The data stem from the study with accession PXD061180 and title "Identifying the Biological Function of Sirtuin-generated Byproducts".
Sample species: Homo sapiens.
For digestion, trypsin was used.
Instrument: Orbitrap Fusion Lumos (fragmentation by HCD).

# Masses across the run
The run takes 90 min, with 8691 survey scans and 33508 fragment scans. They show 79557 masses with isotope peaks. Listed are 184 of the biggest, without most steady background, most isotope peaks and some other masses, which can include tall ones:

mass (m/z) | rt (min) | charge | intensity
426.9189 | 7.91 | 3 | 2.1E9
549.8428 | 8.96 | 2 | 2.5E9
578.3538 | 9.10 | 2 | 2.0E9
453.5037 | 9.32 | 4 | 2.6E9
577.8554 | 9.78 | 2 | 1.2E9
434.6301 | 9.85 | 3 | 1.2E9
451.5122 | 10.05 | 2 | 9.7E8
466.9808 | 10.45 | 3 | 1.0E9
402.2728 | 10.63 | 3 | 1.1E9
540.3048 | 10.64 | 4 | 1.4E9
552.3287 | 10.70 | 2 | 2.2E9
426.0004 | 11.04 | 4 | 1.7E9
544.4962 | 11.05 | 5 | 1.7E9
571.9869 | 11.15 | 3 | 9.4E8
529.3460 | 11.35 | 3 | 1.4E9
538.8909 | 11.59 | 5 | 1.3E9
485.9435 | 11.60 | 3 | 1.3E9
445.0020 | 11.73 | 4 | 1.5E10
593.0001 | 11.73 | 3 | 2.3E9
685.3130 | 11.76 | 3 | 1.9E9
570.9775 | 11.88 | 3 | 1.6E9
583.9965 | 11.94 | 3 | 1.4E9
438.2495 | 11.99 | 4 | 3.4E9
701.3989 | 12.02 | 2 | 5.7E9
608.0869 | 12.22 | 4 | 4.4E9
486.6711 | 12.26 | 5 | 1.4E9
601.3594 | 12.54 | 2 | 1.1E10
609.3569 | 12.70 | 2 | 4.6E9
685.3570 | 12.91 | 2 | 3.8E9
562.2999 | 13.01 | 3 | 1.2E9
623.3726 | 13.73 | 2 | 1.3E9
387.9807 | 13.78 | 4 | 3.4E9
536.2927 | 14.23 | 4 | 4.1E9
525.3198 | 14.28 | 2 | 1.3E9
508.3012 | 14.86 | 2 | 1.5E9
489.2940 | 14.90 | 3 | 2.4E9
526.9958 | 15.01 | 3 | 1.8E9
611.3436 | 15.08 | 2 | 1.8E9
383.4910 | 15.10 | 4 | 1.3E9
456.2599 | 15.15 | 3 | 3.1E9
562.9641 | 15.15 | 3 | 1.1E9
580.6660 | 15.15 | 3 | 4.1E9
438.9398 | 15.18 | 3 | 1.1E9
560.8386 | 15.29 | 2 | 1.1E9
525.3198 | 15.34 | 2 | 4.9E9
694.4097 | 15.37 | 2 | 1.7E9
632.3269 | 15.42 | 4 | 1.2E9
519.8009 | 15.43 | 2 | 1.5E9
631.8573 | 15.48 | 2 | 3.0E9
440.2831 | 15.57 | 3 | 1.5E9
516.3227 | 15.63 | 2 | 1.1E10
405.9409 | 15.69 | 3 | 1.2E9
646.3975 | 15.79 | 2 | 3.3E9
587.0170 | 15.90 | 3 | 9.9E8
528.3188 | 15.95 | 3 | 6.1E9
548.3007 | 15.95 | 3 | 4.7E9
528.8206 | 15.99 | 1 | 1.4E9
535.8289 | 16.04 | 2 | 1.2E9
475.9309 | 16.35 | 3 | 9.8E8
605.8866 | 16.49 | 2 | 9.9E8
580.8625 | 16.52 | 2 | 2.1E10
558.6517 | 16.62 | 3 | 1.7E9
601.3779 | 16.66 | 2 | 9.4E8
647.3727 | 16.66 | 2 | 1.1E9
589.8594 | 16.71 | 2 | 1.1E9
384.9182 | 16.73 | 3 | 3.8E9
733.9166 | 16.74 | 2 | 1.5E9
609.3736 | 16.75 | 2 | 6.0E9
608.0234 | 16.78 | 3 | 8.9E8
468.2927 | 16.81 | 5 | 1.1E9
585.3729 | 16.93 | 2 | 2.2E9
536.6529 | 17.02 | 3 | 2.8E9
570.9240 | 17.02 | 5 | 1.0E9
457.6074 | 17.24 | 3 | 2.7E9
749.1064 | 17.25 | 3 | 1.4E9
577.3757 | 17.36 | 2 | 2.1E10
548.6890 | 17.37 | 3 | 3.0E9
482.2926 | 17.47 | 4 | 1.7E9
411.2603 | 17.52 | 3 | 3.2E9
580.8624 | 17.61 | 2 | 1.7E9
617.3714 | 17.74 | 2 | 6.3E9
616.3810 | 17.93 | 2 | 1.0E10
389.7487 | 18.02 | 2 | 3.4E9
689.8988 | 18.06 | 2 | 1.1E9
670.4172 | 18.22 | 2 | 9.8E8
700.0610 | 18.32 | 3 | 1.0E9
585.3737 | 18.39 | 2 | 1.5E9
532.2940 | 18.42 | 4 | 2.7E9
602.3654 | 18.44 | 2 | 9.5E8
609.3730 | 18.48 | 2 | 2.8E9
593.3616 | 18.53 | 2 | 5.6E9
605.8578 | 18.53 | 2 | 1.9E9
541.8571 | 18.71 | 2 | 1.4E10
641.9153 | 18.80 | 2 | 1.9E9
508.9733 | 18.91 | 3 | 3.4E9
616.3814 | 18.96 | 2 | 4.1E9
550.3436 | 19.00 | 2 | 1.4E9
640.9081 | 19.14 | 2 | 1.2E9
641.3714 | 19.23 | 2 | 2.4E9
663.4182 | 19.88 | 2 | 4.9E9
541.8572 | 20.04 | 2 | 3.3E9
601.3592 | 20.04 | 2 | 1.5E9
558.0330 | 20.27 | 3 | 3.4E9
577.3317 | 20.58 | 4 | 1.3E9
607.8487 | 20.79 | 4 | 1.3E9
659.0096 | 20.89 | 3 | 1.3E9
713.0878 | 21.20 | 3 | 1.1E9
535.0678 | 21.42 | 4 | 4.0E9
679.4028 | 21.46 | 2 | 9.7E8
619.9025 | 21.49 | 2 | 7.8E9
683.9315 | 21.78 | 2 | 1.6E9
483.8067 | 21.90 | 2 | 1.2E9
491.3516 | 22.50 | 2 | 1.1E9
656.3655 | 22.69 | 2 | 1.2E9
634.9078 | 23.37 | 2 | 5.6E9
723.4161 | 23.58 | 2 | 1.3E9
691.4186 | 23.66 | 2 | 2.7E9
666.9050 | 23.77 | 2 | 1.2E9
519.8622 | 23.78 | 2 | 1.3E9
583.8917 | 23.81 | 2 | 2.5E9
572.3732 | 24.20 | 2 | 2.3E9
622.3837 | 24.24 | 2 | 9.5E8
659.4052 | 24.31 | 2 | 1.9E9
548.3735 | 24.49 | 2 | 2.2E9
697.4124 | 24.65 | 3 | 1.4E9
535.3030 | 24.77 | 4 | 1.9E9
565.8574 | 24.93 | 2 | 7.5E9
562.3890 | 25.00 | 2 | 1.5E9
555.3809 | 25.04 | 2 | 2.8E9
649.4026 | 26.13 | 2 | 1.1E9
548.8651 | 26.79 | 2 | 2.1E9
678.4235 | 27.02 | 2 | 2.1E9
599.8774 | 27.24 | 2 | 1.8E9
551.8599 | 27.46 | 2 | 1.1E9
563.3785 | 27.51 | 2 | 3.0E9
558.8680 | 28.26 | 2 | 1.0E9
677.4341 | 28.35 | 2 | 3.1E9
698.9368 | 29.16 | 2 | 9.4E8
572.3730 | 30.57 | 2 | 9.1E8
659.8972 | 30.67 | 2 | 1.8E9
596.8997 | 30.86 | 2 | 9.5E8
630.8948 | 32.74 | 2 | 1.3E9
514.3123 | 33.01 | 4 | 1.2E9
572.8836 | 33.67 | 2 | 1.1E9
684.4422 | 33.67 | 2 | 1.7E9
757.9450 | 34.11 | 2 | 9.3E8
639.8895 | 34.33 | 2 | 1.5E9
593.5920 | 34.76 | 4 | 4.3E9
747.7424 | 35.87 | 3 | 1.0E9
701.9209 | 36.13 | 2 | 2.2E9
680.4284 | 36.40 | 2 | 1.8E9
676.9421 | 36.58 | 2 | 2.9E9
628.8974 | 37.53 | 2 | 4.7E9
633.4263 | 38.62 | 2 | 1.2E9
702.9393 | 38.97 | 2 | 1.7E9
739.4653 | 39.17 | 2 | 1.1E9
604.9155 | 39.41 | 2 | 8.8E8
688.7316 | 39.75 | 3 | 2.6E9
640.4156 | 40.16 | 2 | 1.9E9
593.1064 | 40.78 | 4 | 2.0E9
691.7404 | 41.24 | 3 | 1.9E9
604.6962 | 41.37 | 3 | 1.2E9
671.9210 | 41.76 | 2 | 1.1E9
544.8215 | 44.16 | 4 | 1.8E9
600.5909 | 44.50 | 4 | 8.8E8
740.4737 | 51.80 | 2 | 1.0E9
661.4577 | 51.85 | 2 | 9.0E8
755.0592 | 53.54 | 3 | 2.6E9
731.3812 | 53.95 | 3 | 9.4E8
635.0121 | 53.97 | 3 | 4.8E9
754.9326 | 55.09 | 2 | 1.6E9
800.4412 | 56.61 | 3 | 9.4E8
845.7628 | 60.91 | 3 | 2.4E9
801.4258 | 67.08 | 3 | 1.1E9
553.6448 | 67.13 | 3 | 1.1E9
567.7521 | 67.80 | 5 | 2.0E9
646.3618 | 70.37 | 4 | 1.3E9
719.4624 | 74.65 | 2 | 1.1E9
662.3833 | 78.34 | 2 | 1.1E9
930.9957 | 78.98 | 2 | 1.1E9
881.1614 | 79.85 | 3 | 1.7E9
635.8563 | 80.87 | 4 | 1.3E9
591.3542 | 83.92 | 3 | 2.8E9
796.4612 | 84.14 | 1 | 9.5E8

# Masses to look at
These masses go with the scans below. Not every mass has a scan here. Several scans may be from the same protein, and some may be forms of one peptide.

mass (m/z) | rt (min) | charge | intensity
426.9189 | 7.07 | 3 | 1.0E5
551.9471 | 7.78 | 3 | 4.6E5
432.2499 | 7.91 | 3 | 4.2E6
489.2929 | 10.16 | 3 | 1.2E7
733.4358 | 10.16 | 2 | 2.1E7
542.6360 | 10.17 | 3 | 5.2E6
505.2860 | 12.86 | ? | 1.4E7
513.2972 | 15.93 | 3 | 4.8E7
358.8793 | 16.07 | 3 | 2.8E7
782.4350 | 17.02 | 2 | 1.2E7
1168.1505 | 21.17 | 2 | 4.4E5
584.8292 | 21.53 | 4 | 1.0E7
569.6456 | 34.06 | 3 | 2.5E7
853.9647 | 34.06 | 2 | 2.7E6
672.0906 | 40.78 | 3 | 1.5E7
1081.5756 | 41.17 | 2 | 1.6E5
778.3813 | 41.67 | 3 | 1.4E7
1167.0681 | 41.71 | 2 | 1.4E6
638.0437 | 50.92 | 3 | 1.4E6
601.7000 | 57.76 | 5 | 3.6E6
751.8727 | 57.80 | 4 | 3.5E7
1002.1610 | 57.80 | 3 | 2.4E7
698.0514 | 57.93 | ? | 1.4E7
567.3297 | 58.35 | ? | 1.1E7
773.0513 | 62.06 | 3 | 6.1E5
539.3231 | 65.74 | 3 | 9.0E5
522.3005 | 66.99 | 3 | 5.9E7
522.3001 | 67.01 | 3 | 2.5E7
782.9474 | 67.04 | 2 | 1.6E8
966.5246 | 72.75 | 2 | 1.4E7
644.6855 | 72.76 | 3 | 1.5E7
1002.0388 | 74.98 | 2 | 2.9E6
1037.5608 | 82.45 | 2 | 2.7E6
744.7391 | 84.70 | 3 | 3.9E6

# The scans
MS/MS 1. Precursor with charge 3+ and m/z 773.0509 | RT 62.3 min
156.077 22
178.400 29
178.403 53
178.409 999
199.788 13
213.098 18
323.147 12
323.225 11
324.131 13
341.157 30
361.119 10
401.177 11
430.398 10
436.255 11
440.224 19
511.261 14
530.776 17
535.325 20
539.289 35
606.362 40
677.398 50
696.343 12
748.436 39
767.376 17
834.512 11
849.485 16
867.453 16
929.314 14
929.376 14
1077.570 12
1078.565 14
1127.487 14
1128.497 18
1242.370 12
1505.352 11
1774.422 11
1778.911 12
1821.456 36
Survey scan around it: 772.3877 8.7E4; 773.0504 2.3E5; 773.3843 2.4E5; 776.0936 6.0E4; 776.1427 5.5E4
Best match: [TMTpro]-MVAAATNNLC[Carbamidomethyl]EAANAAVQGH
How sure: 0.99
Lower-ranked matches: n/a
Protein: Talin-1 (TLN1, Q9Y490)
Fragment matches: 156.08 [y1], 213.10 [y2], 341.16 [y3], 440.22 [y4], 511.26 [y5], 696.34 [y7], 767.38 [y8], 1127.49 [y11], 436.26 [b1], 535.33 [b2], 606.36 [b3], 677.40 [b4], 748.44 [b5], 849.49 [b6], 1077.57 [b8], 323.15 [y3-H2O], 324.13 [y3-NH3], 361.12 [int C[Carbamidomethyl]EA], 401.18 [int ATNN], 1078.57 [b8+i], 1128.50 [y11+i]

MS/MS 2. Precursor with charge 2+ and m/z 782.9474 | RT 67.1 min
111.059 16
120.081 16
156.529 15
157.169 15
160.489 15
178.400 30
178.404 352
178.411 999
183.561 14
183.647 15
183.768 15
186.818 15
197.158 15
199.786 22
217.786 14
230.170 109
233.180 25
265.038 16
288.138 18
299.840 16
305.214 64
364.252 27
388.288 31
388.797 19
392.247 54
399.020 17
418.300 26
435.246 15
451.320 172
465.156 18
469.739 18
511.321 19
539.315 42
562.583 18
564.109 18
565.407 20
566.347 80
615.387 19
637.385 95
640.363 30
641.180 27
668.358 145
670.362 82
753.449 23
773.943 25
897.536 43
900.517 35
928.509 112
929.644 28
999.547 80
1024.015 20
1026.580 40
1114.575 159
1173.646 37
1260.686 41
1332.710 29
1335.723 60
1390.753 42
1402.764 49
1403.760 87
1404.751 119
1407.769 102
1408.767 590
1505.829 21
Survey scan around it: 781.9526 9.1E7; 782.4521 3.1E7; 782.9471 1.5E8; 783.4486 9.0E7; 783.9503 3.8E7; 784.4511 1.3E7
Best match: [TMTpro]-SFELFADK[TMTpro]
How sure: 0.99
Lower-ranked matches: n/a
Protein: Peptidyl-prolyl cis-trans isomerase A (PPIA, P62937)
Fragment matches: 451.32 [y1], 566.35 [y2], 637.39 [y3], 897.54 [y5], 1026.58 [y6], 1173.65 [y7], 392.25 [b1], 539.32 [b2], 668.36 [b3], 928.51 [b5], 999.55 [b6], 1114.58 [b7], 364.25 [a1], 511.32 [a2], 640.36 [a3], 900.52 [a5], 773.94 [precursor-H2O²⁺], 120.08 [Imm-F], 305.21 [whole tag]

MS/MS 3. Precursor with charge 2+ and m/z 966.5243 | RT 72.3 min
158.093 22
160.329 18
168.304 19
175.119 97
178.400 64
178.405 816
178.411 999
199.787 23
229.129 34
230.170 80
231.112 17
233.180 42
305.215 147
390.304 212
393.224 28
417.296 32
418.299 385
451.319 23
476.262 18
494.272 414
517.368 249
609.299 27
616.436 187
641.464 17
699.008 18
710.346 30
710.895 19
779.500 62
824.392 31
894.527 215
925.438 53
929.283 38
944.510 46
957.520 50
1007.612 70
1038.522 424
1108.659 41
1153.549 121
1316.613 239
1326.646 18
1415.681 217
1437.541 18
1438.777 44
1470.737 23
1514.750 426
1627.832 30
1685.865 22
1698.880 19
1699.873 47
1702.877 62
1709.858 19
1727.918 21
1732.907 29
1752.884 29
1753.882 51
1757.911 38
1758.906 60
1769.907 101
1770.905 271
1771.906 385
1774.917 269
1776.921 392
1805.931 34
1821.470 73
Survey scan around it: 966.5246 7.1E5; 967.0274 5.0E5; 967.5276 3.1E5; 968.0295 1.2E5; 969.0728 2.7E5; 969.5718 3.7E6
Best match: [TMTpro]-IVVYDITNTDTFAR
How sure: 0.99
Lower-ranked matches: n/a
Protein: Ras-related protein Rab-5C (RAB5C, P51148)
Fragment matches: 175.12 [y1], 393.22 [y3], 494.27 [y4], 609.30 [y5], 710.35 [y6], 824.39 [y7], 925.44 [y8], 1038.52 [y9], 1153.55 [y10], 1316.61 [y11], 1415.68 [y12], 1514.75 [y13], 418.30 [b1], 517.37 [b2], 616.44 [b3], 779.50 [b4], 894.53 [b5], 1007.61 [b6], 1108.66 [b7], 1438.78 [b10], 158.09 [y1-NH3], 229.13 [y2-NH3], 476.26 [y4-H2O], 390.30 [a1], 957.52 [precursor-H2O²⁺], 305.22 [whole tag]

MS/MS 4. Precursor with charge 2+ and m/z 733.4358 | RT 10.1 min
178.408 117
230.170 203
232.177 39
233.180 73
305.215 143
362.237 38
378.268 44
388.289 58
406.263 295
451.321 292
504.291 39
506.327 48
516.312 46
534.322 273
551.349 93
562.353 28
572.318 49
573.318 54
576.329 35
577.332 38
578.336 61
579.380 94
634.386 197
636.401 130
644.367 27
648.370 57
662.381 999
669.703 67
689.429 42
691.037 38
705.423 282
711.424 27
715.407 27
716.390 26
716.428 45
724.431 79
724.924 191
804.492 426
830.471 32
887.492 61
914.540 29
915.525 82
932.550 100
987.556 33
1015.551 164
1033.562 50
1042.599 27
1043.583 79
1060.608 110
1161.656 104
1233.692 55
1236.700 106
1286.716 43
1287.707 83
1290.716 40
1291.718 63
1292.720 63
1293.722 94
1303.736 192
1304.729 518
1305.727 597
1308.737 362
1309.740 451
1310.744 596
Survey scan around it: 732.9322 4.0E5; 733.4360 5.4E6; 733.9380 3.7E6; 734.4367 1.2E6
Best match: [TMTpro]-TQQAPGQK[TMTpro]
How sure: 0.99
Lower-ranked matches: n/a
Protein: Talin-1 (TLN1, Q9Y490) (or a close relative)
Fragment matches: 451.32 [y1], 579.38 [y2], 636.40 [y3], 804.49 [y5], 932.55 [y6], 1060.61 [y7], 406.26 [b1], 534.32 [b2], 662.38 [b3], 830.47 [b5], 887.49 [b6], 1015.55 [b7], 562.35 [y2-NH3], 716.43 [y4-NH3], 915.53 [y6-NH3], 1043.58 [y7-NH3], 516.31 [b2-H2O], 644.37 [b3-H2O], 715.41 [b4-H2O], 716.39 [b4-NH3], 378.27 [a1], 506.33 [a2], 634.39 [a3], 987.56 [a7], 724.43 [precursor-H2O²⁺], 724.92 [precursor-NH3²⁺], 305.22 [whole tag]

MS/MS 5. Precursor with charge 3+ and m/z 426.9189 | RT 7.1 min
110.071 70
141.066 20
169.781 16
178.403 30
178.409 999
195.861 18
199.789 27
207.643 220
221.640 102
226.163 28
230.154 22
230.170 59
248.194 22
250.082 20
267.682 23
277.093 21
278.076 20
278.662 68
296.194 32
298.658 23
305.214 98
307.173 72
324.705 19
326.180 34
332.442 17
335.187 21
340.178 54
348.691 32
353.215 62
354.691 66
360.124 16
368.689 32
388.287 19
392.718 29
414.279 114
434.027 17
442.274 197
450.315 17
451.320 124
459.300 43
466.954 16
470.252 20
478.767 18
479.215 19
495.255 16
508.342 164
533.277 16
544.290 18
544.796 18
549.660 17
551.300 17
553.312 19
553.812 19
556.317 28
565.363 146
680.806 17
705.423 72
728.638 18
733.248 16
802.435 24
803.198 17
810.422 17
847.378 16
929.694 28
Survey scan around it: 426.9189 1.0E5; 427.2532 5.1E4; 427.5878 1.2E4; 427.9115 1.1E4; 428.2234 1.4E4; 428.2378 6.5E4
Best match: [TMTpro]-HNGTGGK[TMTpro]
How sure: 0.95
Lower-ranked matches: n/a
Protein: Peptidyl-prolyl cis-trans isomerase A (PPIA, P62937) (or a close relative)
Fragment matches: 451.32 [y1], 226.16 [y1²⁺], 508.34 [y2], 565.36 [y3], 442.27 [b1], 221.64 [b1²⁺], 556.32 [b2], 278.66 [b2²⁺], 307.17 [b3²⁺], 324.71 [y4-H2O²⁺], 705.42 [y5-H2O], 353.22 [y5-H2O²⁺], 298.66 [b3-NH3²⁺], 348.69 [b4-H2O²⁺], 810.42 [b6-H2O], 414.28 [a1], 110.07 [Imm-H], 305.21 [whole tag]

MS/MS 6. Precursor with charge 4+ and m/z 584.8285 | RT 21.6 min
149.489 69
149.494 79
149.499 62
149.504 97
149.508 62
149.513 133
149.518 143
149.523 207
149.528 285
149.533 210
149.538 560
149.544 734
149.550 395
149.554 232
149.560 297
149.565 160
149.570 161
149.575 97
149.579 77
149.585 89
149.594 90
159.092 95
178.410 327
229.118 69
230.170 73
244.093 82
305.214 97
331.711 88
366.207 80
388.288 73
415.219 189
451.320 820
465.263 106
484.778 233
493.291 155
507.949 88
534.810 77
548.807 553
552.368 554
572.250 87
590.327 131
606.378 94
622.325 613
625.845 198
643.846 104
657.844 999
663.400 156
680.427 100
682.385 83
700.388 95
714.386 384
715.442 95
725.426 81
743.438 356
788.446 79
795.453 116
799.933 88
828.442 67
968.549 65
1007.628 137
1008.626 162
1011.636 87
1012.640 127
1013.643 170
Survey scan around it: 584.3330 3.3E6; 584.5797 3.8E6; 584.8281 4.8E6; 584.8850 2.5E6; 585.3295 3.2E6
Best match: [TMTpro]-TLSHPQQM[Oxidation]ALLDQTK[TMTpro] at M+1
How sure: 0.99
Lower-ranked matches: n/a
Protein: Talin-1 (TLN1, Q9Y490)
Fragment matches: 451.32 [y1], 552.37 [y2], 680.43 [y3], 795.45 [y4], 606.38 [b3], 743.44 [b4], 968.55 [b6], 484.78 [b6²⁺], 548.81 [b7²⁺], 622.33 [b8²⁺], 657.84 [b9²⁺], 714.39 [b10²⁺], 828.44 [b12²⁺], 663.40 [y3-NH3], 331.71 [y3-H2O²⁺], 725.43 [b4-H2O], 715.44 [a4], 229.12 [int LD], 244.09 [int DQ], 572.25 [int PQQM[Oxidation]A], 305.21 [whole tag]

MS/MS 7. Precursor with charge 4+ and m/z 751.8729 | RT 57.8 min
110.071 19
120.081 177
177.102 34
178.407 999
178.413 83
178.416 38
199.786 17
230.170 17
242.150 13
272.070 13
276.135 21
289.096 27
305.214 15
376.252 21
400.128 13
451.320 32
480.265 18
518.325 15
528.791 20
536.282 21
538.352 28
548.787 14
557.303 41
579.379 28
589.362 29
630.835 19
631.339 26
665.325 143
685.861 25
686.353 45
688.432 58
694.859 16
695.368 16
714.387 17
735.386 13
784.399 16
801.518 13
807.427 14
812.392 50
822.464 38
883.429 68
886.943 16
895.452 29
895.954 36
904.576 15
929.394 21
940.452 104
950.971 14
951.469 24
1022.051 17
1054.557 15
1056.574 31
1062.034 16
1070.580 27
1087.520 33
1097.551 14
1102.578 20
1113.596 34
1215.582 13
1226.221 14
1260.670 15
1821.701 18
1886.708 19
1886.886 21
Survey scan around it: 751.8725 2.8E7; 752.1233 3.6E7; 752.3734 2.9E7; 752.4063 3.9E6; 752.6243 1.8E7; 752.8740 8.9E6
Best match: [TMTpro]-AC[Carbamidomethyl]EFAGFQC[Carbamidomethyl]QIQFGPHNEQK[TMTpro]
How sure: 0.99
Lower-ranked matches: n/a
Protein: Talin-1 (TLN1, Q9Y490)
Fragment matches: 451.32 [y1], 579.38 [y2], 822.46 [y4], 480.27 [y5²⁺], 1056.57 [y6], 528.79 [y6²⁺], 1113.60 [y7], 557.30 [y7²⁺], 1260.67 [y8], 630.84 [y8²⁺], 694.86 [y9²⁺], 895.45 [y12²⁺], 376.25 [b1], 536.28 [b2], 665.33 [b3], 812.39 [b4], 883.43 [b5], 940.45 [b6], 1087.52 [b7], 1215.58 [b8], 548.79 [y7-NH3²⁺], 685.86 [y9-H2O²⁺], 686.35 [y9-NH3²⁺], 886.94 [y12-NH3²⁺], 950.97 [y13-NH3²⁺], 784.40 [a4], 276.14 [int FAG], 110.07 [Imm-H], 120.08 [Imm-F], 305.21 [whole tag], 631.34 [y8²⁺+i], 895.95 [y12²⁺+i], 951.47 [y13-NH3²⁺+i]

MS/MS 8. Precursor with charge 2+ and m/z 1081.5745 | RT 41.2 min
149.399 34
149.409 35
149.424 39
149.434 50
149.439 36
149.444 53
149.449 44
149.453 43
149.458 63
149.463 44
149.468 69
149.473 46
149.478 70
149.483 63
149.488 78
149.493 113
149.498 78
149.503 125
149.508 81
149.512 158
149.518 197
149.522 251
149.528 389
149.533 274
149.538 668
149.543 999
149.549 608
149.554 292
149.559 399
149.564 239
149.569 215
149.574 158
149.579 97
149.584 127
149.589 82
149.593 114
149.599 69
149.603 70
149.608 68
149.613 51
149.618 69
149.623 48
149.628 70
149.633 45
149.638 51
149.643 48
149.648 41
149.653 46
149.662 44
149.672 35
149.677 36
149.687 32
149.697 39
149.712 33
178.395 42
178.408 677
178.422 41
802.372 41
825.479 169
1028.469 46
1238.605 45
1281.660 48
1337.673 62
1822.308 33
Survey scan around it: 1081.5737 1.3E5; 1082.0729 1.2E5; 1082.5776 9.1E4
Best match: [TMTpro]-YSSC[Carbamidomethyl]PEPIVPGGYK[TMTpro]
How sure: 0.90
Lower-ranked matches: n/a
Protein: Complement receptor type 2 (CR2, P20023)
Fragment matches: 825.48 [y5], 802.37 [b4], 1028.47 [b6], 1238.61 [b8], 1337.67 [b9]

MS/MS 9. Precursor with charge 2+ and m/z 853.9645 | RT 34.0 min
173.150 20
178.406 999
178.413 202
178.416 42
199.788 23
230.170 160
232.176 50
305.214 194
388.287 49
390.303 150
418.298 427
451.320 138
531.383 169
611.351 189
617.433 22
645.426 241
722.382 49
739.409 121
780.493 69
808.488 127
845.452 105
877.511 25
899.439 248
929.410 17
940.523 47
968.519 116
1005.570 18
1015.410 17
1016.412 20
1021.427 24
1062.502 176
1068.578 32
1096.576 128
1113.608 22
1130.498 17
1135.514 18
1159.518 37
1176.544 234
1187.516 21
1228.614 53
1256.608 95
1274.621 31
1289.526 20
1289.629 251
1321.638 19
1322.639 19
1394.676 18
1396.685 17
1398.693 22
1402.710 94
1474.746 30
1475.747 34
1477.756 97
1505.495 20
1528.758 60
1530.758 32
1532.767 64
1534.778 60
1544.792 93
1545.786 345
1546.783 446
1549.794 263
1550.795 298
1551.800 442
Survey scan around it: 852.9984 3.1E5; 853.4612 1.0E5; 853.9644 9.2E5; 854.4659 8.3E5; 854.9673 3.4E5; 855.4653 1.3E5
Best match: [TMTpro]-LLNYC[Carbamidomethyl]QC[Carbamidomethyl]K[TMTpro]
How sure: 0.99
Lower-ranked matches: n/a
Protein: AH receptor-interacting protein (AIP, O00170)
Fragment matches: 451.32 [y1], 611.35 [y2], 739.41 [y3], 899.44 [y4], 1062.50 [y5], 1176.54 [y6], 1289.63 [y7], 418.30 [b1], 531.38 [b2], 645.43 [b3], 808.49 [b4], 968.52 [b5], 1096.58 [b6], 1256.61 [b7], 722.38 [y3-NH3], 1159.52 [y6-NH3], 390.30 [a1], 617.43 [a3], 780.49 [a4], 940.52 [a5], 1068.58 [a6], 1228.61 [a7], 845.45 [precursor-NH3²⁺], 305.21 [whole tag]

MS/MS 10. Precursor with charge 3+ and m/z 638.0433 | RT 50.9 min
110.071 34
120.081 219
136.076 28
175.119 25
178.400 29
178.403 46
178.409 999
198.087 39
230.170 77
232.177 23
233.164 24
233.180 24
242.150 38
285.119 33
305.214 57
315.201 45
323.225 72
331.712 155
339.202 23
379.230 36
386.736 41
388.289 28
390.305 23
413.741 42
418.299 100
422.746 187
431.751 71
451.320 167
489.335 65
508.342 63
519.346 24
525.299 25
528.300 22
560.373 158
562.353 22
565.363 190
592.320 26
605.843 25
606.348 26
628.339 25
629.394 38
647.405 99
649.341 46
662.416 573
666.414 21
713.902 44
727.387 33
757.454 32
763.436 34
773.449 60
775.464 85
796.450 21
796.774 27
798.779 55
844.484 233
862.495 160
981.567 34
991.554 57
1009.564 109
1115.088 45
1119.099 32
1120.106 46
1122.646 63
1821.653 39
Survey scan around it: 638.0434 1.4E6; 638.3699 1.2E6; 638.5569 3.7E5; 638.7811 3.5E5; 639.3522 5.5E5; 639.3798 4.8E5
Best match: [TMTpro]-IAASQSFLQPGGK[TMTpro]
How sure: 0.99
Lower-ranked matches: n/a
Protein: Talin-1 (TLN1, Q9Y490)
Fragment matches: 451.32 [y1], 508.34 [y2], 565.36 [y3], 662.42 [y4], 331.71 [y4²⁺], 418.30 [b1], 489.34 [b2], 560.37 [b3], 647.41 [b4], 775.46 [b5], 862.50 [b6], 1009.56 [b7], 1122.65 [b8], 773.45 [y5-NH3], 629.39 [b4-H2O], 757.45 [b5-H2O], 844.48 [b6-H2O], 991.55 [b7-H2O], 390.31 [a1], 981.57 [a7], 242.15 [int LQ], 339.20 [int LQP], 120.08 [Imm-F], 305.21 [whole tag]

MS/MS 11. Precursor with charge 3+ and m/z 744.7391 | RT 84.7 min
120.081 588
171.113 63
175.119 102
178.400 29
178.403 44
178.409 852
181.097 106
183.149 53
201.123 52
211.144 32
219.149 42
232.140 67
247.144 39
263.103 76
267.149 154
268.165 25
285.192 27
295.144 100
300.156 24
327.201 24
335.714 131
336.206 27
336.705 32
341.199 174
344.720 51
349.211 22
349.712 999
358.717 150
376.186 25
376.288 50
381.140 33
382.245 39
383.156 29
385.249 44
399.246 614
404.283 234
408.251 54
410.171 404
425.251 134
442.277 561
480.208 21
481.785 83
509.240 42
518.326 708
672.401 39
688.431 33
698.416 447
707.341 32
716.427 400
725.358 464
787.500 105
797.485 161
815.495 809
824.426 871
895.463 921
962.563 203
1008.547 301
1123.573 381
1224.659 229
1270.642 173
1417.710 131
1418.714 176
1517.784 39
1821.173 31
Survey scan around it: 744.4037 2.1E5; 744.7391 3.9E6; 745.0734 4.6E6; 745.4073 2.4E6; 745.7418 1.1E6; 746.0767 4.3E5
Best match: [TMTpro]-VNPTVFFDIAVD[Dehydrated]GEPLGR
How sure: 0.55
Lower-ranked matches: [TMTpro]-VNPTVFFDIAVDGE[Dehydrated]PLGR, probability 0.30
Protein: Peptidyl-prolyl cis-trans isomerase A (PPIA, P62937)
Fragment matches under the best match: 175.12 [y1], 232.14 [y2], 442.28 [y4], 725.36 [y7], 824.43 [y8], 895.46 [y9], 1008.55 [y10], 1123.57 [y11], 1270.64 [y12], 1417.71 [y13], 404.28 [b1], 518.33 [b2], 716.43 [b4], 815.50 [b5], 962.56 [b6], 1224.66 [b8], 425.25 [y4-NH3], 707.34 [y7-H2O], 698.42 [b4-H2O], 797.49 [b5-H2O], 376.29 [a1], 688.43 [a4], 787.50 [a5], 171.11 [int AV], 183.15 [int PL-CO], 201.12 [int TV], 211.14 [int PL], 219.15 [int VF-CO], 247.14 [int VF], 263.10 [int FD], 267.15 [int FF-CO], 268.17 [int PLG], 295.14 [int FF], 300.16 [int DIA], 376.19 [int FDI], 381.14 [int D[Dehydrated]GEP], 383.16 [int VD[Dehydrated]GE], 410.17 [int FFD], 509.24 [int VFFD], 120.08 [Imm-F], 1418.71 [y13+i]

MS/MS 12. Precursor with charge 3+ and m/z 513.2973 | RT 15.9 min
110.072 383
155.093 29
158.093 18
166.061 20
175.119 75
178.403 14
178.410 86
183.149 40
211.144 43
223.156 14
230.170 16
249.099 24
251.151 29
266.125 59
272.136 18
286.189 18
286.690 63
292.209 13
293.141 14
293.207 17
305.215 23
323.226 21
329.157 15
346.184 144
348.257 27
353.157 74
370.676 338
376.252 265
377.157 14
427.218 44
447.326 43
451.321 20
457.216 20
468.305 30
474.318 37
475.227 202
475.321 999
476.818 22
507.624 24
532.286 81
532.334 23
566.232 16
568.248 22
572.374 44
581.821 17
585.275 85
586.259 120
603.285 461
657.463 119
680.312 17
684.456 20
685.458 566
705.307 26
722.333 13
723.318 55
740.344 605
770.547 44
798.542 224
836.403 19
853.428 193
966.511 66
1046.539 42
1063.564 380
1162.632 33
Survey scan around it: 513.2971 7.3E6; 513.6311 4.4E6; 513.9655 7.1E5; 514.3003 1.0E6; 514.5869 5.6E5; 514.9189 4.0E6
Best match: [TMTpro]-AVPLIHQEGNR
How sure: 0.99
Lower-ranked matches: n/a
Protein: AH receptor-interacting protein (AIP, O00170)
Fragment matches: 175.12 [y1], 346.18 [y3], 475.23 [y4], 603.29 [y5], 740.34 [y6], 370.68 [y6²⁺], 853.43 [y7], 427.22 [y7²⁺], 966.51 [y8], 1063.56 [y9], 532.29 [y9²⁺], 1162.63 [y10], 581.82 [y10²⁺], 376.25 [b1], 475.32 [b2], 572.37 [b3], 685.46 [b4], 798.54 [b5], 468.31 [b6²⁺], 532.33 [b7²⁺], 158.09 [y1-NH3], 272.14 [y2-NH3], 329.16 [y3-NH3], 457.22 [y4-H2O], 585.28 [y5-H2O], 586.26 [y5-NH3], 293.14 [y5-H2O²⁺], 722.33 [y6-H2O], 723.32 [y6-NH3], 836.40 [y7-NH3], 1046.54 [y9-NH3], 348.26 [a1], 447.33 [a2], 657.46 [a4], 770.55 [a5], 507.62 [precursor-NH3³⁺], 183.15 [int PL-CO], 211.14 [int PL], 223.16 [int IH-CO], 251.15 [int IH], 266.13 [int HQ], 110.07 [Imm-H], 305.22 [whole tag]

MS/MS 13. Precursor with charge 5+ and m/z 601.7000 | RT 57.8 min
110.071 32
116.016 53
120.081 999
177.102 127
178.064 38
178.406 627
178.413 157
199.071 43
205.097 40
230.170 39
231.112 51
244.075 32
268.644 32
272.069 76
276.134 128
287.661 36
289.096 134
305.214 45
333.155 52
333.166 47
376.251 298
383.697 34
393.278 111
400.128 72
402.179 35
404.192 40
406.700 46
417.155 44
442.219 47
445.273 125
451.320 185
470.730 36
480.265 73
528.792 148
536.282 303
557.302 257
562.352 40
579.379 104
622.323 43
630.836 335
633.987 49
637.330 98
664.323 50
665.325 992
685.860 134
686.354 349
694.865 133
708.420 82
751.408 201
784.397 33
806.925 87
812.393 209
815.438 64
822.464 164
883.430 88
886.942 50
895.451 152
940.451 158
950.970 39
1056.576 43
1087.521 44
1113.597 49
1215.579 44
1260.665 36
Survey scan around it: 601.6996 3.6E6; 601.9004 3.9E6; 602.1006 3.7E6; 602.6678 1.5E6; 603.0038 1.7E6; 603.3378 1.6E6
Same neutral mass as scan 7, in a different charge state and at about the same time. Shared peaks include that scan's y6, y6²⁺, y7, y7²⁺, y8, y8²⁺, y9²⁺ and y12²⁺.
Best match: [TMTpro]-AC[Carbamidomethyl]EFAGFQC[Carbamidomethyl]QIQFGPHNEQK[TMTpro]
How sure: 0.99
Lower-ranked matches: n/a
Protein: Talin-1 (TLN1, Q9Y490)
Fragment matches: 451.32 [y1], 579.38 [y2], 708.42 [y3], 822.46 [y4], 480.27 [y5²⁺], 1056.58 [y6], 528.79 [y6²⁺], 1113.60 [y7], 557.30 [y7²⁺], 1260.67 [y8], 630.84 [y8²⁺], 694.87 [y9²⁺], 751.41 [y10²⁺], 815.44 [y11²⁺], 895.45 [y12²⁺], 376.25 [b1], 536.28 [b2], 665.33 [b3], 812.39 [b4], 883.43 [b5], 940.45 [b6], 1087.52 [b7], 1215.58 [b8], 562.35 [y2-NH3], 622.32 [y8-NH3²⁺], 685.86 [y9-H2O²⁺], 686.35 [y9-NH3²⁺], 806.93 [y11-NH3²⁺], 886.94 [y12-NH3²⁺], 950.97 [y13-NH3²⁺], 637.33 [a3], 784.40 [a4], 177.10 [int GF-CO], 205.10 [int GF], 276.13 [int FQ], 289.10 [int QC[Carbamidomethyl]], 333.16 [int GFQ], 402.18 [int C[Carbamidomethyl]QI], 404.19 [int AGFQ], 417.16 [int QC[Carbamidomethyl]Q], 110.07 [Imm-H], 120.08 [Imm-F], 305.21 [whole tag]

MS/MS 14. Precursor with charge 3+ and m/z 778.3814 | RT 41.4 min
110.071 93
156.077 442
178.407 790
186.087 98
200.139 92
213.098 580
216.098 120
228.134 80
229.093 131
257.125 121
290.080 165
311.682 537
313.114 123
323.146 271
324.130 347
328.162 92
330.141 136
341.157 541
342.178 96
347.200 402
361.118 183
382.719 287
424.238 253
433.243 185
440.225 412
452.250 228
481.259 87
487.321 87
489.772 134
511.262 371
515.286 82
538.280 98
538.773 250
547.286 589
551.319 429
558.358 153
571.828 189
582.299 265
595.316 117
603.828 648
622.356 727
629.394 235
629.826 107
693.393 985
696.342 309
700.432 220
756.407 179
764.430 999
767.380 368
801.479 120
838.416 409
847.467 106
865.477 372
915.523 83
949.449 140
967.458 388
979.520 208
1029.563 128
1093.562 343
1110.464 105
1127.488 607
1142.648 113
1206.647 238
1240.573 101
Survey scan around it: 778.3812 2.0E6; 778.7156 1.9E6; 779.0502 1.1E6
Against scan 1, this peptide measures about 15.99 Da heavier. Shared peaks include scan 1's y1, y2, y3, y4, y5, y7, y8 and y11. Moved by the same mass: that scan's b1 to 452.25, b2 to 551.32, b3 to 622.36, b4 to 693.39, b5 to 764.43.
Best match: [TMTpro]-M[Oxidation]VAAATNNLC[Carbamidomethyl]EAANAAVQGH
How sure: 0.99
Lower-ranked matches: n/a
Protein: Talin-1 (TLN1, Q9Y490)
Fragment matches: 156.08 [y1], 213.10 [y2], 341.16 [y3], 440.23 [y4], 511.26 [y5], 582.30 [y6], 696.34 [y7], 767.38 [y8], 838.42 [y9], 967.46 [y10], 1127.49 [y11], 1240.57 [y12], 452.25 [b1], 551.32 [b2], 622.36 [b3], 693.39 [b4], 764.43 [b5], 865.48 [b6], 979.52 [b7], 1093.56 [b8], 1206.65 [b9], 323.15 [y3-H2O], 324.13 [y3-NH3], 949.45 [y10-H2O], 1110.46 [y11-NH3], 487.32 [b2-CH4SO], 558.36 [b3-CH4SO], 629.39 [b4-CH4SO], 700.43 [b5-CH4SO], 801.48 [b6-CH4SO], 847.47 [b6-H2O], 915.52 [b7-CH4SO], 1029.56 [b8-CH4SO], 1142.65 [b9-CH4SO], 186.09 [int AN], 200.14 [int NL-CO], 216.10 [int TN], 228.13 [int NL], 229.09 [int NN], 257.13 [int AAN], 290.08 [int C[Carbamidomethyl]E], 328.16 [int AANA], 330.14 [int TNN], 342.18 [int NNL], 361.12 [int C[Carbamidomethyl]EA], 110.07 [Imm-H]

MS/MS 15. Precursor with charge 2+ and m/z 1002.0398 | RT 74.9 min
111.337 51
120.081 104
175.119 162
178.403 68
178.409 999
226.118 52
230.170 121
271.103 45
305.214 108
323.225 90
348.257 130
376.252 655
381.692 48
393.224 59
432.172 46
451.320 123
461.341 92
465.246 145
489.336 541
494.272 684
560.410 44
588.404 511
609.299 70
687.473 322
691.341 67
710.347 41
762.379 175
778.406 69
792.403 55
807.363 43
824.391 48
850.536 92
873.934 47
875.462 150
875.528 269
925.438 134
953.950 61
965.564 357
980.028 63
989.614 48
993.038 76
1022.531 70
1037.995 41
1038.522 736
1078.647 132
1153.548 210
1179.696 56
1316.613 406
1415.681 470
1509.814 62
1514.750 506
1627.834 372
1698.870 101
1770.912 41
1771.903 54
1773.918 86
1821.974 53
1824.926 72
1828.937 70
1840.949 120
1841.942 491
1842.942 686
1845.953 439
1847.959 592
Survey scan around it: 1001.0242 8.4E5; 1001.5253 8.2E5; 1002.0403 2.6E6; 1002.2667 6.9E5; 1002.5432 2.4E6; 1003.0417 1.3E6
Relative to scan 3, this peptide measures about 71.03 Da heavier. Shared peaks include that scan's y6, y7, y8, y9, y10, y11, y12 and y13. Moved by the same mass: that scan's b1 to 489.34 (b2 here), b2 to 588.40 (b3 here), b3 to 687.47 (b4 here), b4 to 850.54 (b5 here), b5 to 965.56 (b6 here).
Best match: [TMTpro]-AIVVYDITNTDTFAR
How sure: 0.99
Lower-ranked matches: n/a
Protein: Ras-related protein Rab-5C (RAB5C, P51148)
Fragment matches: 175.12 [y1], 393.22 [y3], 494.27 [y4], 609.30 [y5], 710.35 [y6], 824.39 [y7], 925.44 [y8], 1038.52 [y9], 1153.55 [y10], 1316.61 [y11], 1415.68 [y12], 1514.75 [y13], 1627.83 [y14], 376.25 [b1], 489.34 [b2], 588.40 [b3], 687.47 [b4], 850.54 [b5], 965.56 [b6], 1078.65 [b7], 1179.70 [b8], 1509.81 [b11], 807.36 [y7-NH3], 348.26 [a1], 461.34 [a2], 560.41 [a3], 993.04 [precursor-H2O²⁺], 432.17 [int TNTD], 120.08 [Imm-F], 305.21 [whole tag]

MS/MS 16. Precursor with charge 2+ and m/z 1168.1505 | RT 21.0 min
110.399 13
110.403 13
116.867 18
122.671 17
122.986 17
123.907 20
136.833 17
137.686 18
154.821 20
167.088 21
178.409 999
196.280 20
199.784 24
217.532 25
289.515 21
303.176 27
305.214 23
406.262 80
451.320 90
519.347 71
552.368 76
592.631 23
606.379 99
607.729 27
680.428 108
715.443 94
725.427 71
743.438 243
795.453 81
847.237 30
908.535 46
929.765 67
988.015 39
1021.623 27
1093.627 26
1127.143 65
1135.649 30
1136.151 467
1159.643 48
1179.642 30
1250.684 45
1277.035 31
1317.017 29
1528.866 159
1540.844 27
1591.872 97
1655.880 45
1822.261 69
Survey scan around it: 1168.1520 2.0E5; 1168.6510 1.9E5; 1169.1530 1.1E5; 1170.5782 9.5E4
Best match: [TMTpro]-TLSHPQQM[Oxidation]ALLDQTK[TMTpro]
How sure: 0.99
Lower-ranked matches: n/a
Protein: Talin-1 (TLN1, Q9Y490)
Fragment matches: 451.32 [y1], 552.37 [y2], 680.43 [y3], 795.45 [y4], 908.54 [y5], 1021.62 [y6], 406.26 [b1], 519.35 [b2], 606.38 [b3], 743.44 [b4], 1540.84 [b11], 1655.88 [b12], 1528.87 [y11-CH4SO], 725.43 [b4-H2O], 1179.64 [b8-CH4SO], 1250.68 [b9-CH4SO], 1591.87 [b12-CH4SO], 715.44 [a4], 1136.15 [precursor-CH4SO²⁺], 1159.64 [precursor-NH3²⁺], 305.21 [whole tag]

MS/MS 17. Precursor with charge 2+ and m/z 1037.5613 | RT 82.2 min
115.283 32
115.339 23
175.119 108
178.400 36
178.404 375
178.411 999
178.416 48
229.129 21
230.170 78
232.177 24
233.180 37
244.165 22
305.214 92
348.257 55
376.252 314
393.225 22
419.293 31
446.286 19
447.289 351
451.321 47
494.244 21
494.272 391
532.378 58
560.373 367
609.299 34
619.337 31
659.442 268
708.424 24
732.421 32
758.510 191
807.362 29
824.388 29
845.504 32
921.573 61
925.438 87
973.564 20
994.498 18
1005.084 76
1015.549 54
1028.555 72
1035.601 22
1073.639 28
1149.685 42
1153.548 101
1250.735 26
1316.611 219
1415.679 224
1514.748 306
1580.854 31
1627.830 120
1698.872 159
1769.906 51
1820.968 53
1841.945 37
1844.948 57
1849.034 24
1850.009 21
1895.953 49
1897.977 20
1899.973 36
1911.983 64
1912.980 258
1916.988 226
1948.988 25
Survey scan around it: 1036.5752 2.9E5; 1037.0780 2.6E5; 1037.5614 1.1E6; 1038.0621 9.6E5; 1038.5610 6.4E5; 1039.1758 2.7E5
Against scan 15, the neutral mass is about 71.04 Da heavier. Recurring here: that scan's y5, y7, y8, y10, y11, y12, y13 and y14. Moved by the same mass: scan 15's b2 to 560.37 (b3 here), b3 to 659.44 (b4 here), b4 to 758.51 (b5 here), b5 to 921.57 (b6 here), b7 to 1149.69 (b8 here).
Best match: [TMTpro]-AAIVVYDITNTDTFAR
How sure: 0.99
Lower-ranked matches: n/a
Protein: Ras-related protein Rab-5C (RAB5C, P51148)
Fragment matches: 175.12 [y1], 393.23 [y3], 494.27 [y4], 609.30 [y5], 824.39 [y7], 925.44 [y8], 1153.55 [y10], 1316.61 [y11], 1415.68 [y12], 1514.75 [y13], 1627.83 [y14], 1698.87 [y15], 376.25 [b1], 447.29 [b2], 560.37 [b3], 659.44 [b4], 758.51 [b5], 921.57 [b6], 1149.69 [b8], 1250.74 [b9], 1580.85 [b12], 229.13 [y2-NH3], 807.36 [y7-NH3], 348.26 [a1], 419.29 [a2], 532.38 [a3], 1028.56 [precursor-H2O²⁺], 305.21 [whole tag]

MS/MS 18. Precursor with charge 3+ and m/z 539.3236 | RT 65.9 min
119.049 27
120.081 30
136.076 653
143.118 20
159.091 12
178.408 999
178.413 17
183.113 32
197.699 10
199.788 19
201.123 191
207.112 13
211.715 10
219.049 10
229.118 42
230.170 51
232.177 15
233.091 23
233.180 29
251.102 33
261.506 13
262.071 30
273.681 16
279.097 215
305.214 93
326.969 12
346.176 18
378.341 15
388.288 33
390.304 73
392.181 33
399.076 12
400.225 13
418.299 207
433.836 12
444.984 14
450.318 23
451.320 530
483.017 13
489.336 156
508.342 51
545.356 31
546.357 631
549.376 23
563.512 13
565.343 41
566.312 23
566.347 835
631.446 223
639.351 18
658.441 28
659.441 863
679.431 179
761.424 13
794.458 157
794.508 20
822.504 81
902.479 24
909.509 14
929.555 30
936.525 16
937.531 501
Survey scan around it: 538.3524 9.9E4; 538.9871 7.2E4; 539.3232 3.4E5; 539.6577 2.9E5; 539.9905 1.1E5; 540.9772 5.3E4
Best match: [TMTpro]-IAGLYDLDK[TMTpro]
How sure: 0.99
Lower-ranked matches: n/a
Protein: SNF-related serine/threonine-protein kinase (SNRK, Q9NRH2)
Fragment matches: 451.32 [y1], 566.35 [y2], 679.43 [y3], 794.46 [y4], 400.23 [y8³⁺], 418.30 [b1], 489.34 [b2], 546.36 [b3], 659.44 [b4], 822.50 [b5], 937.53 [b6], 390.30 [a1], 631.45 [a4], 794.51 [a5], 201.12 [int DL-CO], 229.12 [int DL], 251.10 [int YD-CO], 279.10 [int YD], 392.18 [int LYD], 136.08 [Imm-Y], 305.21 [whole tag]

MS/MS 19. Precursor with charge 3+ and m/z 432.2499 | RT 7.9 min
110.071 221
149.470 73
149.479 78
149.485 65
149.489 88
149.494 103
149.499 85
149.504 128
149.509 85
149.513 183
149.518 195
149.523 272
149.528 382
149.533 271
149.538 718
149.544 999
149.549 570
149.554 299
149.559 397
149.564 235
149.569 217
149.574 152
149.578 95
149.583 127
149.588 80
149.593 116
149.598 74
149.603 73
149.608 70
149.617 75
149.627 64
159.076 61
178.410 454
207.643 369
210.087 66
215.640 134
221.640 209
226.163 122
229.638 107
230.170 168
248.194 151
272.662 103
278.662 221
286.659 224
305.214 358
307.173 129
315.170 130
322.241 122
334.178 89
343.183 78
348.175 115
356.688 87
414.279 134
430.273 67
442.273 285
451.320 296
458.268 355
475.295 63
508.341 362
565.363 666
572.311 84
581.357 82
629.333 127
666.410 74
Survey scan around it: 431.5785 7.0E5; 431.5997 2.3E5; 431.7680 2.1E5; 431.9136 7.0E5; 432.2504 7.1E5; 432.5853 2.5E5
Relative to scan 5, this peptide measures about 15.99 Da heavier. Shared peaks include that scan's y1, y1²⁺, y2 and y3. Shifted by that mass, divided by the ion's charge: that scan's b1 to 458.27, b1²⁺ to 229.64, b2 to 572.31, b2²⁺ to 286.66, b3²⁺ to 315.17.
Best match: [TMTpro]-H[Oxidation]NGTGGK[TMTpro]
How sure: 0.70
Lower-ranked matches: n/a
Protein: Peptidyl-prolyl cis-trans isomerase A (PPIA, P62937) (or a close relative), if the peptide is right
Fragment matches: 451.32 [y1], 226.16 [y1²⁺], 508.34 [y2], 565.36 [y3], 666.41 [y4], 458.27 [b1], 229.64 [b1²⁺], 572.31 [b2], 286.66 [b2²⁺], 629.33 [b3], 315.17 [b3²⁺], 356.69 [b4-H2O²⁺], 430.27 [a1], 110.07 [Imm-H], 305.21 [whole tag]

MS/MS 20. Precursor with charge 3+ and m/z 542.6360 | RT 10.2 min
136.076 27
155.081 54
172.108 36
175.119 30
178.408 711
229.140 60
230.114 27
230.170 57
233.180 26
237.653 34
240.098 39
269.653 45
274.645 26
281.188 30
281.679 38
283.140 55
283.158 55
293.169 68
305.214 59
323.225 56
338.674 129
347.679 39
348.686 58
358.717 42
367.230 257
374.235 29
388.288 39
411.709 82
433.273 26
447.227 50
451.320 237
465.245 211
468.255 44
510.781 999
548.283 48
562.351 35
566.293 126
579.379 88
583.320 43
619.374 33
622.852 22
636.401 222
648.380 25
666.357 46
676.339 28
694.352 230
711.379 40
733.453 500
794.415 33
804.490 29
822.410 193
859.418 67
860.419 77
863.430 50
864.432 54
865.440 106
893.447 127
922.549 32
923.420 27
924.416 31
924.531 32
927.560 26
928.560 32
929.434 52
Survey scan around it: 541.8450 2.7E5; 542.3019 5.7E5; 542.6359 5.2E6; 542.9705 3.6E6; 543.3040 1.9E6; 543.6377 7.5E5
Relative to scan 4, the neutral mass is about 160.03 Da heavier. The two peak together, so the shorter may have broken off the longer in the ion source. Shared peaks include scan 4's y1, y2, y3 and y5. Shifted by that mass: scan 4's b1 to 566.29 (b2 here), b2 to 694.35 (b3 here), b3 to 822.41 (b4 here).
Best match: [TMTpro]-C[Carbamidomethyl]TQQAPGQK[TMTpro]
How sure: 0.99
Lower-ranked matches: n/a
Protein: Talin-1 (TLN1, Q9Y490) (or a close relative)
Fragment matches: 451.32 [y1], 579.38 [y2], 636.40 [y3], 733.45 [y4], 367.23 [y4²⁺], 804.49 [y5], 465.25 [b1], 566.29 [b2], 694.35 [b3], 822.41 [b4], 893.45 [b5], 562.35 [y2-NH3], 281.68 [y2-NH3²⁺], 619.37 [y3-NH3], 358.72 [y4-NH3²⁺], 548.28 [b2-H2O], 676.34 [b3-H2O], 666.36 [a3], 794.42 [a4], 283.14 [int PGQ], 305.21 [whole tag]

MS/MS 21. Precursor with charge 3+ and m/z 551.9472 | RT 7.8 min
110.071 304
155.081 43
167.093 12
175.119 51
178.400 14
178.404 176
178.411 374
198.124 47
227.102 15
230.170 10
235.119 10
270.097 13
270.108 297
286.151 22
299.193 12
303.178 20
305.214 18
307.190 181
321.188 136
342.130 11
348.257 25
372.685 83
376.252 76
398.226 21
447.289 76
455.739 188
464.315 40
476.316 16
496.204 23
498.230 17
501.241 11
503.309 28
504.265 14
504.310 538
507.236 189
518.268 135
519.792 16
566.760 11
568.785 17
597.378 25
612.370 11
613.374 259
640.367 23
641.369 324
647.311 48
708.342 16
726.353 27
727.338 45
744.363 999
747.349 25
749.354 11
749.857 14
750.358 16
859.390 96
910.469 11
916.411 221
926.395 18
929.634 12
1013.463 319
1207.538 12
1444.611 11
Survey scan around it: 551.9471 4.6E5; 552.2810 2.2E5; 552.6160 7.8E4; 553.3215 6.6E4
Best match: [TMTpro]-AAGHPGDPESQQR
How sure: 0.99
Lower-ranked matches: n/a
Protein: Talin-1 (TLN1, Q9Y490)
Fragment matches: 175.12 [y1], 303.18 [y2], 518.27 [y4], 647.31 [y5], 744.36 [y6], 372.69 [y6²⁺], 859.39 [y7], 916.41 [y8], 1013.46 [y9], 507.24 [y9²⁺], 1207.54 [y11], 376.25 [b1], 447.29 [b2], 504.31 [b3], 641.37 [b4], 321.19 [b4²⁺], 398.23 [b6²⁺], 910.47 [b7], 455.74 [b7²⁺], 504.27 [b8²⁺], 568.79 [b9²⁺], 286.15 [y2-NH3], 501.24 [y4-NH3], 726.35 [y6-H2O], 727.34 [y6-NH3], 498.23 [y9-H2O²⁺], 566.76 [y10-H2O²⁺], 348.26 [a1], 476.32 [a3], 613.37 [a4], 155.08 [int PG], 227.10 [int PE], 235.12 [int HP], 270.11 [int PGD], 342.13 [int DPE], 496.20 [int PGDPE], 110.07 [Imm-H], 305.21 [whole tag]

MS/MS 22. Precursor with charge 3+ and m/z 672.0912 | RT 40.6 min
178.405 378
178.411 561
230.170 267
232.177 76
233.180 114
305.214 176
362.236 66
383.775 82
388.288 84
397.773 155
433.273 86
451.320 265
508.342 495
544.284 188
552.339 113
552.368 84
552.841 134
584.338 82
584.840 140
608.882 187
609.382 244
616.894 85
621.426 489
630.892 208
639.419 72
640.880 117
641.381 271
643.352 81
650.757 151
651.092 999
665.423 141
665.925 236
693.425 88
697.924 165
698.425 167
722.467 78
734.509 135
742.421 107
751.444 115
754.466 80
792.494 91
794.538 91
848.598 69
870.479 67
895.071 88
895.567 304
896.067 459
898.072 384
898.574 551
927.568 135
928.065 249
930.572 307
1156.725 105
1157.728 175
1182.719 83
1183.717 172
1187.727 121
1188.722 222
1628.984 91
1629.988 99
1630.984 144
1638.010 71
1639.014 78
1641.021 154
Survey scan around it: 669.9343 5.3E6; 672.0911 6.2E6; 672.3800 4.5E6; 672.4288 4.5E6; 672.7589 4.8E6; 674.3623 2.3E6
Best match: [TMTpro]-GK[TMTpro]PM[Oxidation]ELIIGK[TMTpro]
How sure: 0.99
Lower-ranked matches: n/a
Protein: AH receptor-interacting protein (AIP, O00170)
Fragment matches: 451.32 [y1], 508.34 [y2], 621.43 [y3], 734.51 [y4], 362.24 [b1], 794.54 [b2], 397.77 [b2²⁺], 584.34 [b5²⁺], 640.88 [b6²⁺], 1156.73 [y8-CH4SO], 650.76 [precursor-CH4SO³⁺], 305.21 [whole tag]

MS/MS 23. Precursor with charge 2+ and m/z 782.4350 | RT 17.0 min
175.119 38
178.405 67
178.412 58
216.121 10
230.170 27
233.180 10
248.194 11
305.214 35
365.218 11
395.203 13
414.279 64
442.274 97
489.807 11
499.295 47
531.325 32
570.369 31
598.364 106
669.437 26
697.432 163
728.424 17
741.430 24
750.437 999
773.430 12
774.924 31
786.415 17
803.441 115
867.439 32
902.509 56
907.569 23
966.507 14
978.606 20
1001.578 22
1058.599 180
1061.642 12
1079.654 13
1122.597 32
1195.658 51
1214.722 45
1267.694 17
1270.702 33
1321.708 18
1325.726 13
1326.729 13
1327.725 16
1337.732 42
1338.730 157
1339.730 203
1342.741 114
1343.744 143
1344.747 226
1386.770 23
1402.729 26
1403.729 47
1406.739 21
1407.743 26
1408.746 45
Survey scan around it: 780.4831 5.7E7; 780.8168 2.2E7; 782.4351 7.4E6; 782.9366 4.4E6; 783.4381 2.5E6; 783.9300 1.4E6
Best match: [TMTpro]-HGVVPLATYM[Oxidation]R
How sure: 0.99
Lower-ranked matches: n/a
Protein: Large ribosomal subunit protein eL21 (RPL21, P46778)
Fragment matches: 175.12 [y1], 867.44 [y7], 966.51 [y8], 1122.60 [y10], 442.27 [b1], 499.30 [b2], 598.36 [b3], 697.43 [b4], 907.57 [b6], 978.61 [b7], 489.81 [b7²⁺], 1079.65 [b8], 803.44 [y7-CH4SO], 902.51 [y8-CH4SO], 1001.58 [y9-CH4SO], 1058.60 [y10-CH4SO], 1061.64 [b8-H2O], 531.33 [b8-H2O²⁺], 414.28 [a1], 570.37 [a3], 669.44 [a4], 750.44 [precursor-CH4SO²⁺], 773.43 [precursor-H2O²⁺], 305.21 [whole tag]

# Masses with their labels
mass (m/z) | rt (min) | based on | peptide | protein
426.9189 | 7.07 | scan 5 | [TMTpro]-HNGTGGK[TMTpro] | PPIA (or a close relative)
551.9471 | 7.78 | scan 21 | [TMTpro]-AAGHPGDPESQQR | TLN1
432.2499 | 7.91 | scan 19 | [TMTpro]-H[Oxidation]NGTGGK[TMTpro] (uncertain) | PPIA (or a close relative), if the peptide is right
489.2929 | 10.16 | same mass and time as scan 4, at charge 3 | [TMTpro]-TQQAPGQK[TMTpro] | TLN1 (or a close relative)
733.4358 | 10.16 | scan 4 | [TMTpro]-TQQAPGQK[TMTpro] | TLN1 (or a close relative)
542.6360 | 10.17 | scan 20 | [TMTpro]-C[Carbamidomethyl]TQQAPGQK[TMTpro] | TLN1 (or a close relative)
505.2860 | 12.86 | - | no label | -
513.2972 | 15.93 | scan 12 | [TMTpro]-AVPLIHQEGNR | AIP
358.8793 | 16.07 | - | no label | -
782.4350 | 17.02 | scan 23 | [TMTpro]-HGVVPLATYM[Oxidation]R | RPL21
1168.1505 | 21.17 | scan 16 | [TMTpro]-TLSHPQQM[Oxidation]ALLDQTK[TMTpro] | TLN1
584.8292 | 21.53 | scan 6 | [TMTpro]-TLSHPQQM[Oxidation]ALLDQTK[TMTpro] at M+1 | TLN1
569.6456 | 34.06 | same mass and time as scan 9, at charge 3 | [TMTpro]-LLNYC[Carbamidomethyl]QC[Carbamidomethyl]K[TMTpro] | AIP
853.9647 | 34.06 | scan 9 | [TMTpro]-LLNYC[Carbamidomethyl]QC[Carbamidomethyl]K[TMTpro] | AIP
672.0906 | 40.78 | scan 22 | [TMTpro]-GK[TMTpro]PM[Oxidation]ELIIGK[TMTpro] | AIP
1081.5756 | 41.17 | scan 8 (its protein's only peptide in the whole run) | [TMTpro]-YSSC[Carbamidomethyl]PEPIVPGGYK[TMTpro] | CR2 (rests on one peptide)
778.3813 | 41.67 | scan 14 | [TMTpro]-M[Oxidation]VAAATNNLC[Carbamidomethyl]EAANAAVQGH | TLN1
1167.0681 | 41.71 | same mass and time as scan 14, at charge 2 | [TMTpro]-M[Oxidation]VAAATNNLC[Carbamidomethyl]EAANAAVQGH | TLN1
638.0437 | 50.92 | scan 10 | [TMTpro]-IAASQSFLQPGGK[TMTpro] | TLN1
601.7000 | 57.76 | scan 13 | [TMTpro]-AC[Carbamidomethyl]EFAGFQC[Carbamidomethyl]QIQFGPHNEQK[TMTpro] | TLN1
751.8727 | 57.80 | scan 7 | [TMTpro]-AC[Carbamidomethyl]EFAGFQC[Carbamidomethyl]QIQFGPHNEQK[TMTpro] | TLN1
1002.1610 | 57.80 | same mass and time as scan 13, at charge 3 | [TMTpro]-AC[Carbamidomethyl]EFAGFQC[Carbamidomethyl]QIQFGPHNEQK[TMTpro] | TLN1
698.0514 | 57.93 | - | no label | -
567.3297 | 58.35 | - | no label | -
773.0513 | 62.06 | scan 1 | [TMTpro]-MVAAATNNLC[Carbamidomethyl]EAANAAVQGH | TLN1
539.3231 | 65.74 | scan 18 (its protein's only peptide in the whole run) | [TMTpro]-IAGLYDLDK[TMTpro] | SNRK (rests on one peptide)
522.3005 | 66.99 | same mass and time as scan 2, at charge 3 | [TMTpro]-SFELFADK[TMTpro] | PPIA
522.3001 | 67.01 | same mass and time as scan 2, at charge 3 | [TMTpro]-SFELFADK[TMTpro] | PPIA
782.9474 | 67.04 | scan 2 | [TMTpro]-SFELFADK[TMTpro] | PPIA
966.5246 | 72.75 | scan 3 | [TMTpro]-IVVYDITNTDTFAR | RAB5C
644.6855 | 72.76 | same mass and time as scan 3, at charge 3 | [TMTpro]-IVVYDITNTDTFAR | RAB5C
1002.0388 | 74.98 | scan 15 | [TMTpro]-AIVVYDITNTDTFAR | RAB5C
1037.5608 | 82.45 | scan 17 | [TMTpro]-AAIVVYDITNTDTFAR | RAB5C
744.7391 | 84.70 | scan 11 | [TMTpro]-VNPTVFFDIAVD[Dehydrated]GEPLGR (site uncertain) | PPIA

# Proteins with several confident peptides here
- Scans 1, 4, 6, 7, 10, 13, 14, 16, 20 and 21: 7 peptides of Talin-1 (TLN1, Q9Y490). These scans cover residues 235-254, 987-999, 1172-1184, 1353-1361, 1752-1766 and 2399-2418 of its 2541 residues. 2 of the peptides could also come from a close relative.
- Scans 2, 5 and 11: 3 peptides of Peptidyl-prolyl cis-trans isomerase A (PPIA, P62937). These scans cover residues 2-19, 21-28 and 70-76 of its 165 residues. 1 of the peptides could also come from a close relative. Scan 19 may belong here too.
- Scans 3, 15 and 17: 3 peptides of Ras-related protein Rab-5C (RAB5C, P51148). These scans cover residues 96-111 of its 216 residues.
- Scans 9, 12 and 22: 3 peptides of AH receptor-interacting protein (AIP, O00170). These scans cover residues 57-66, 178-188 and 234-241 of its 330 residues.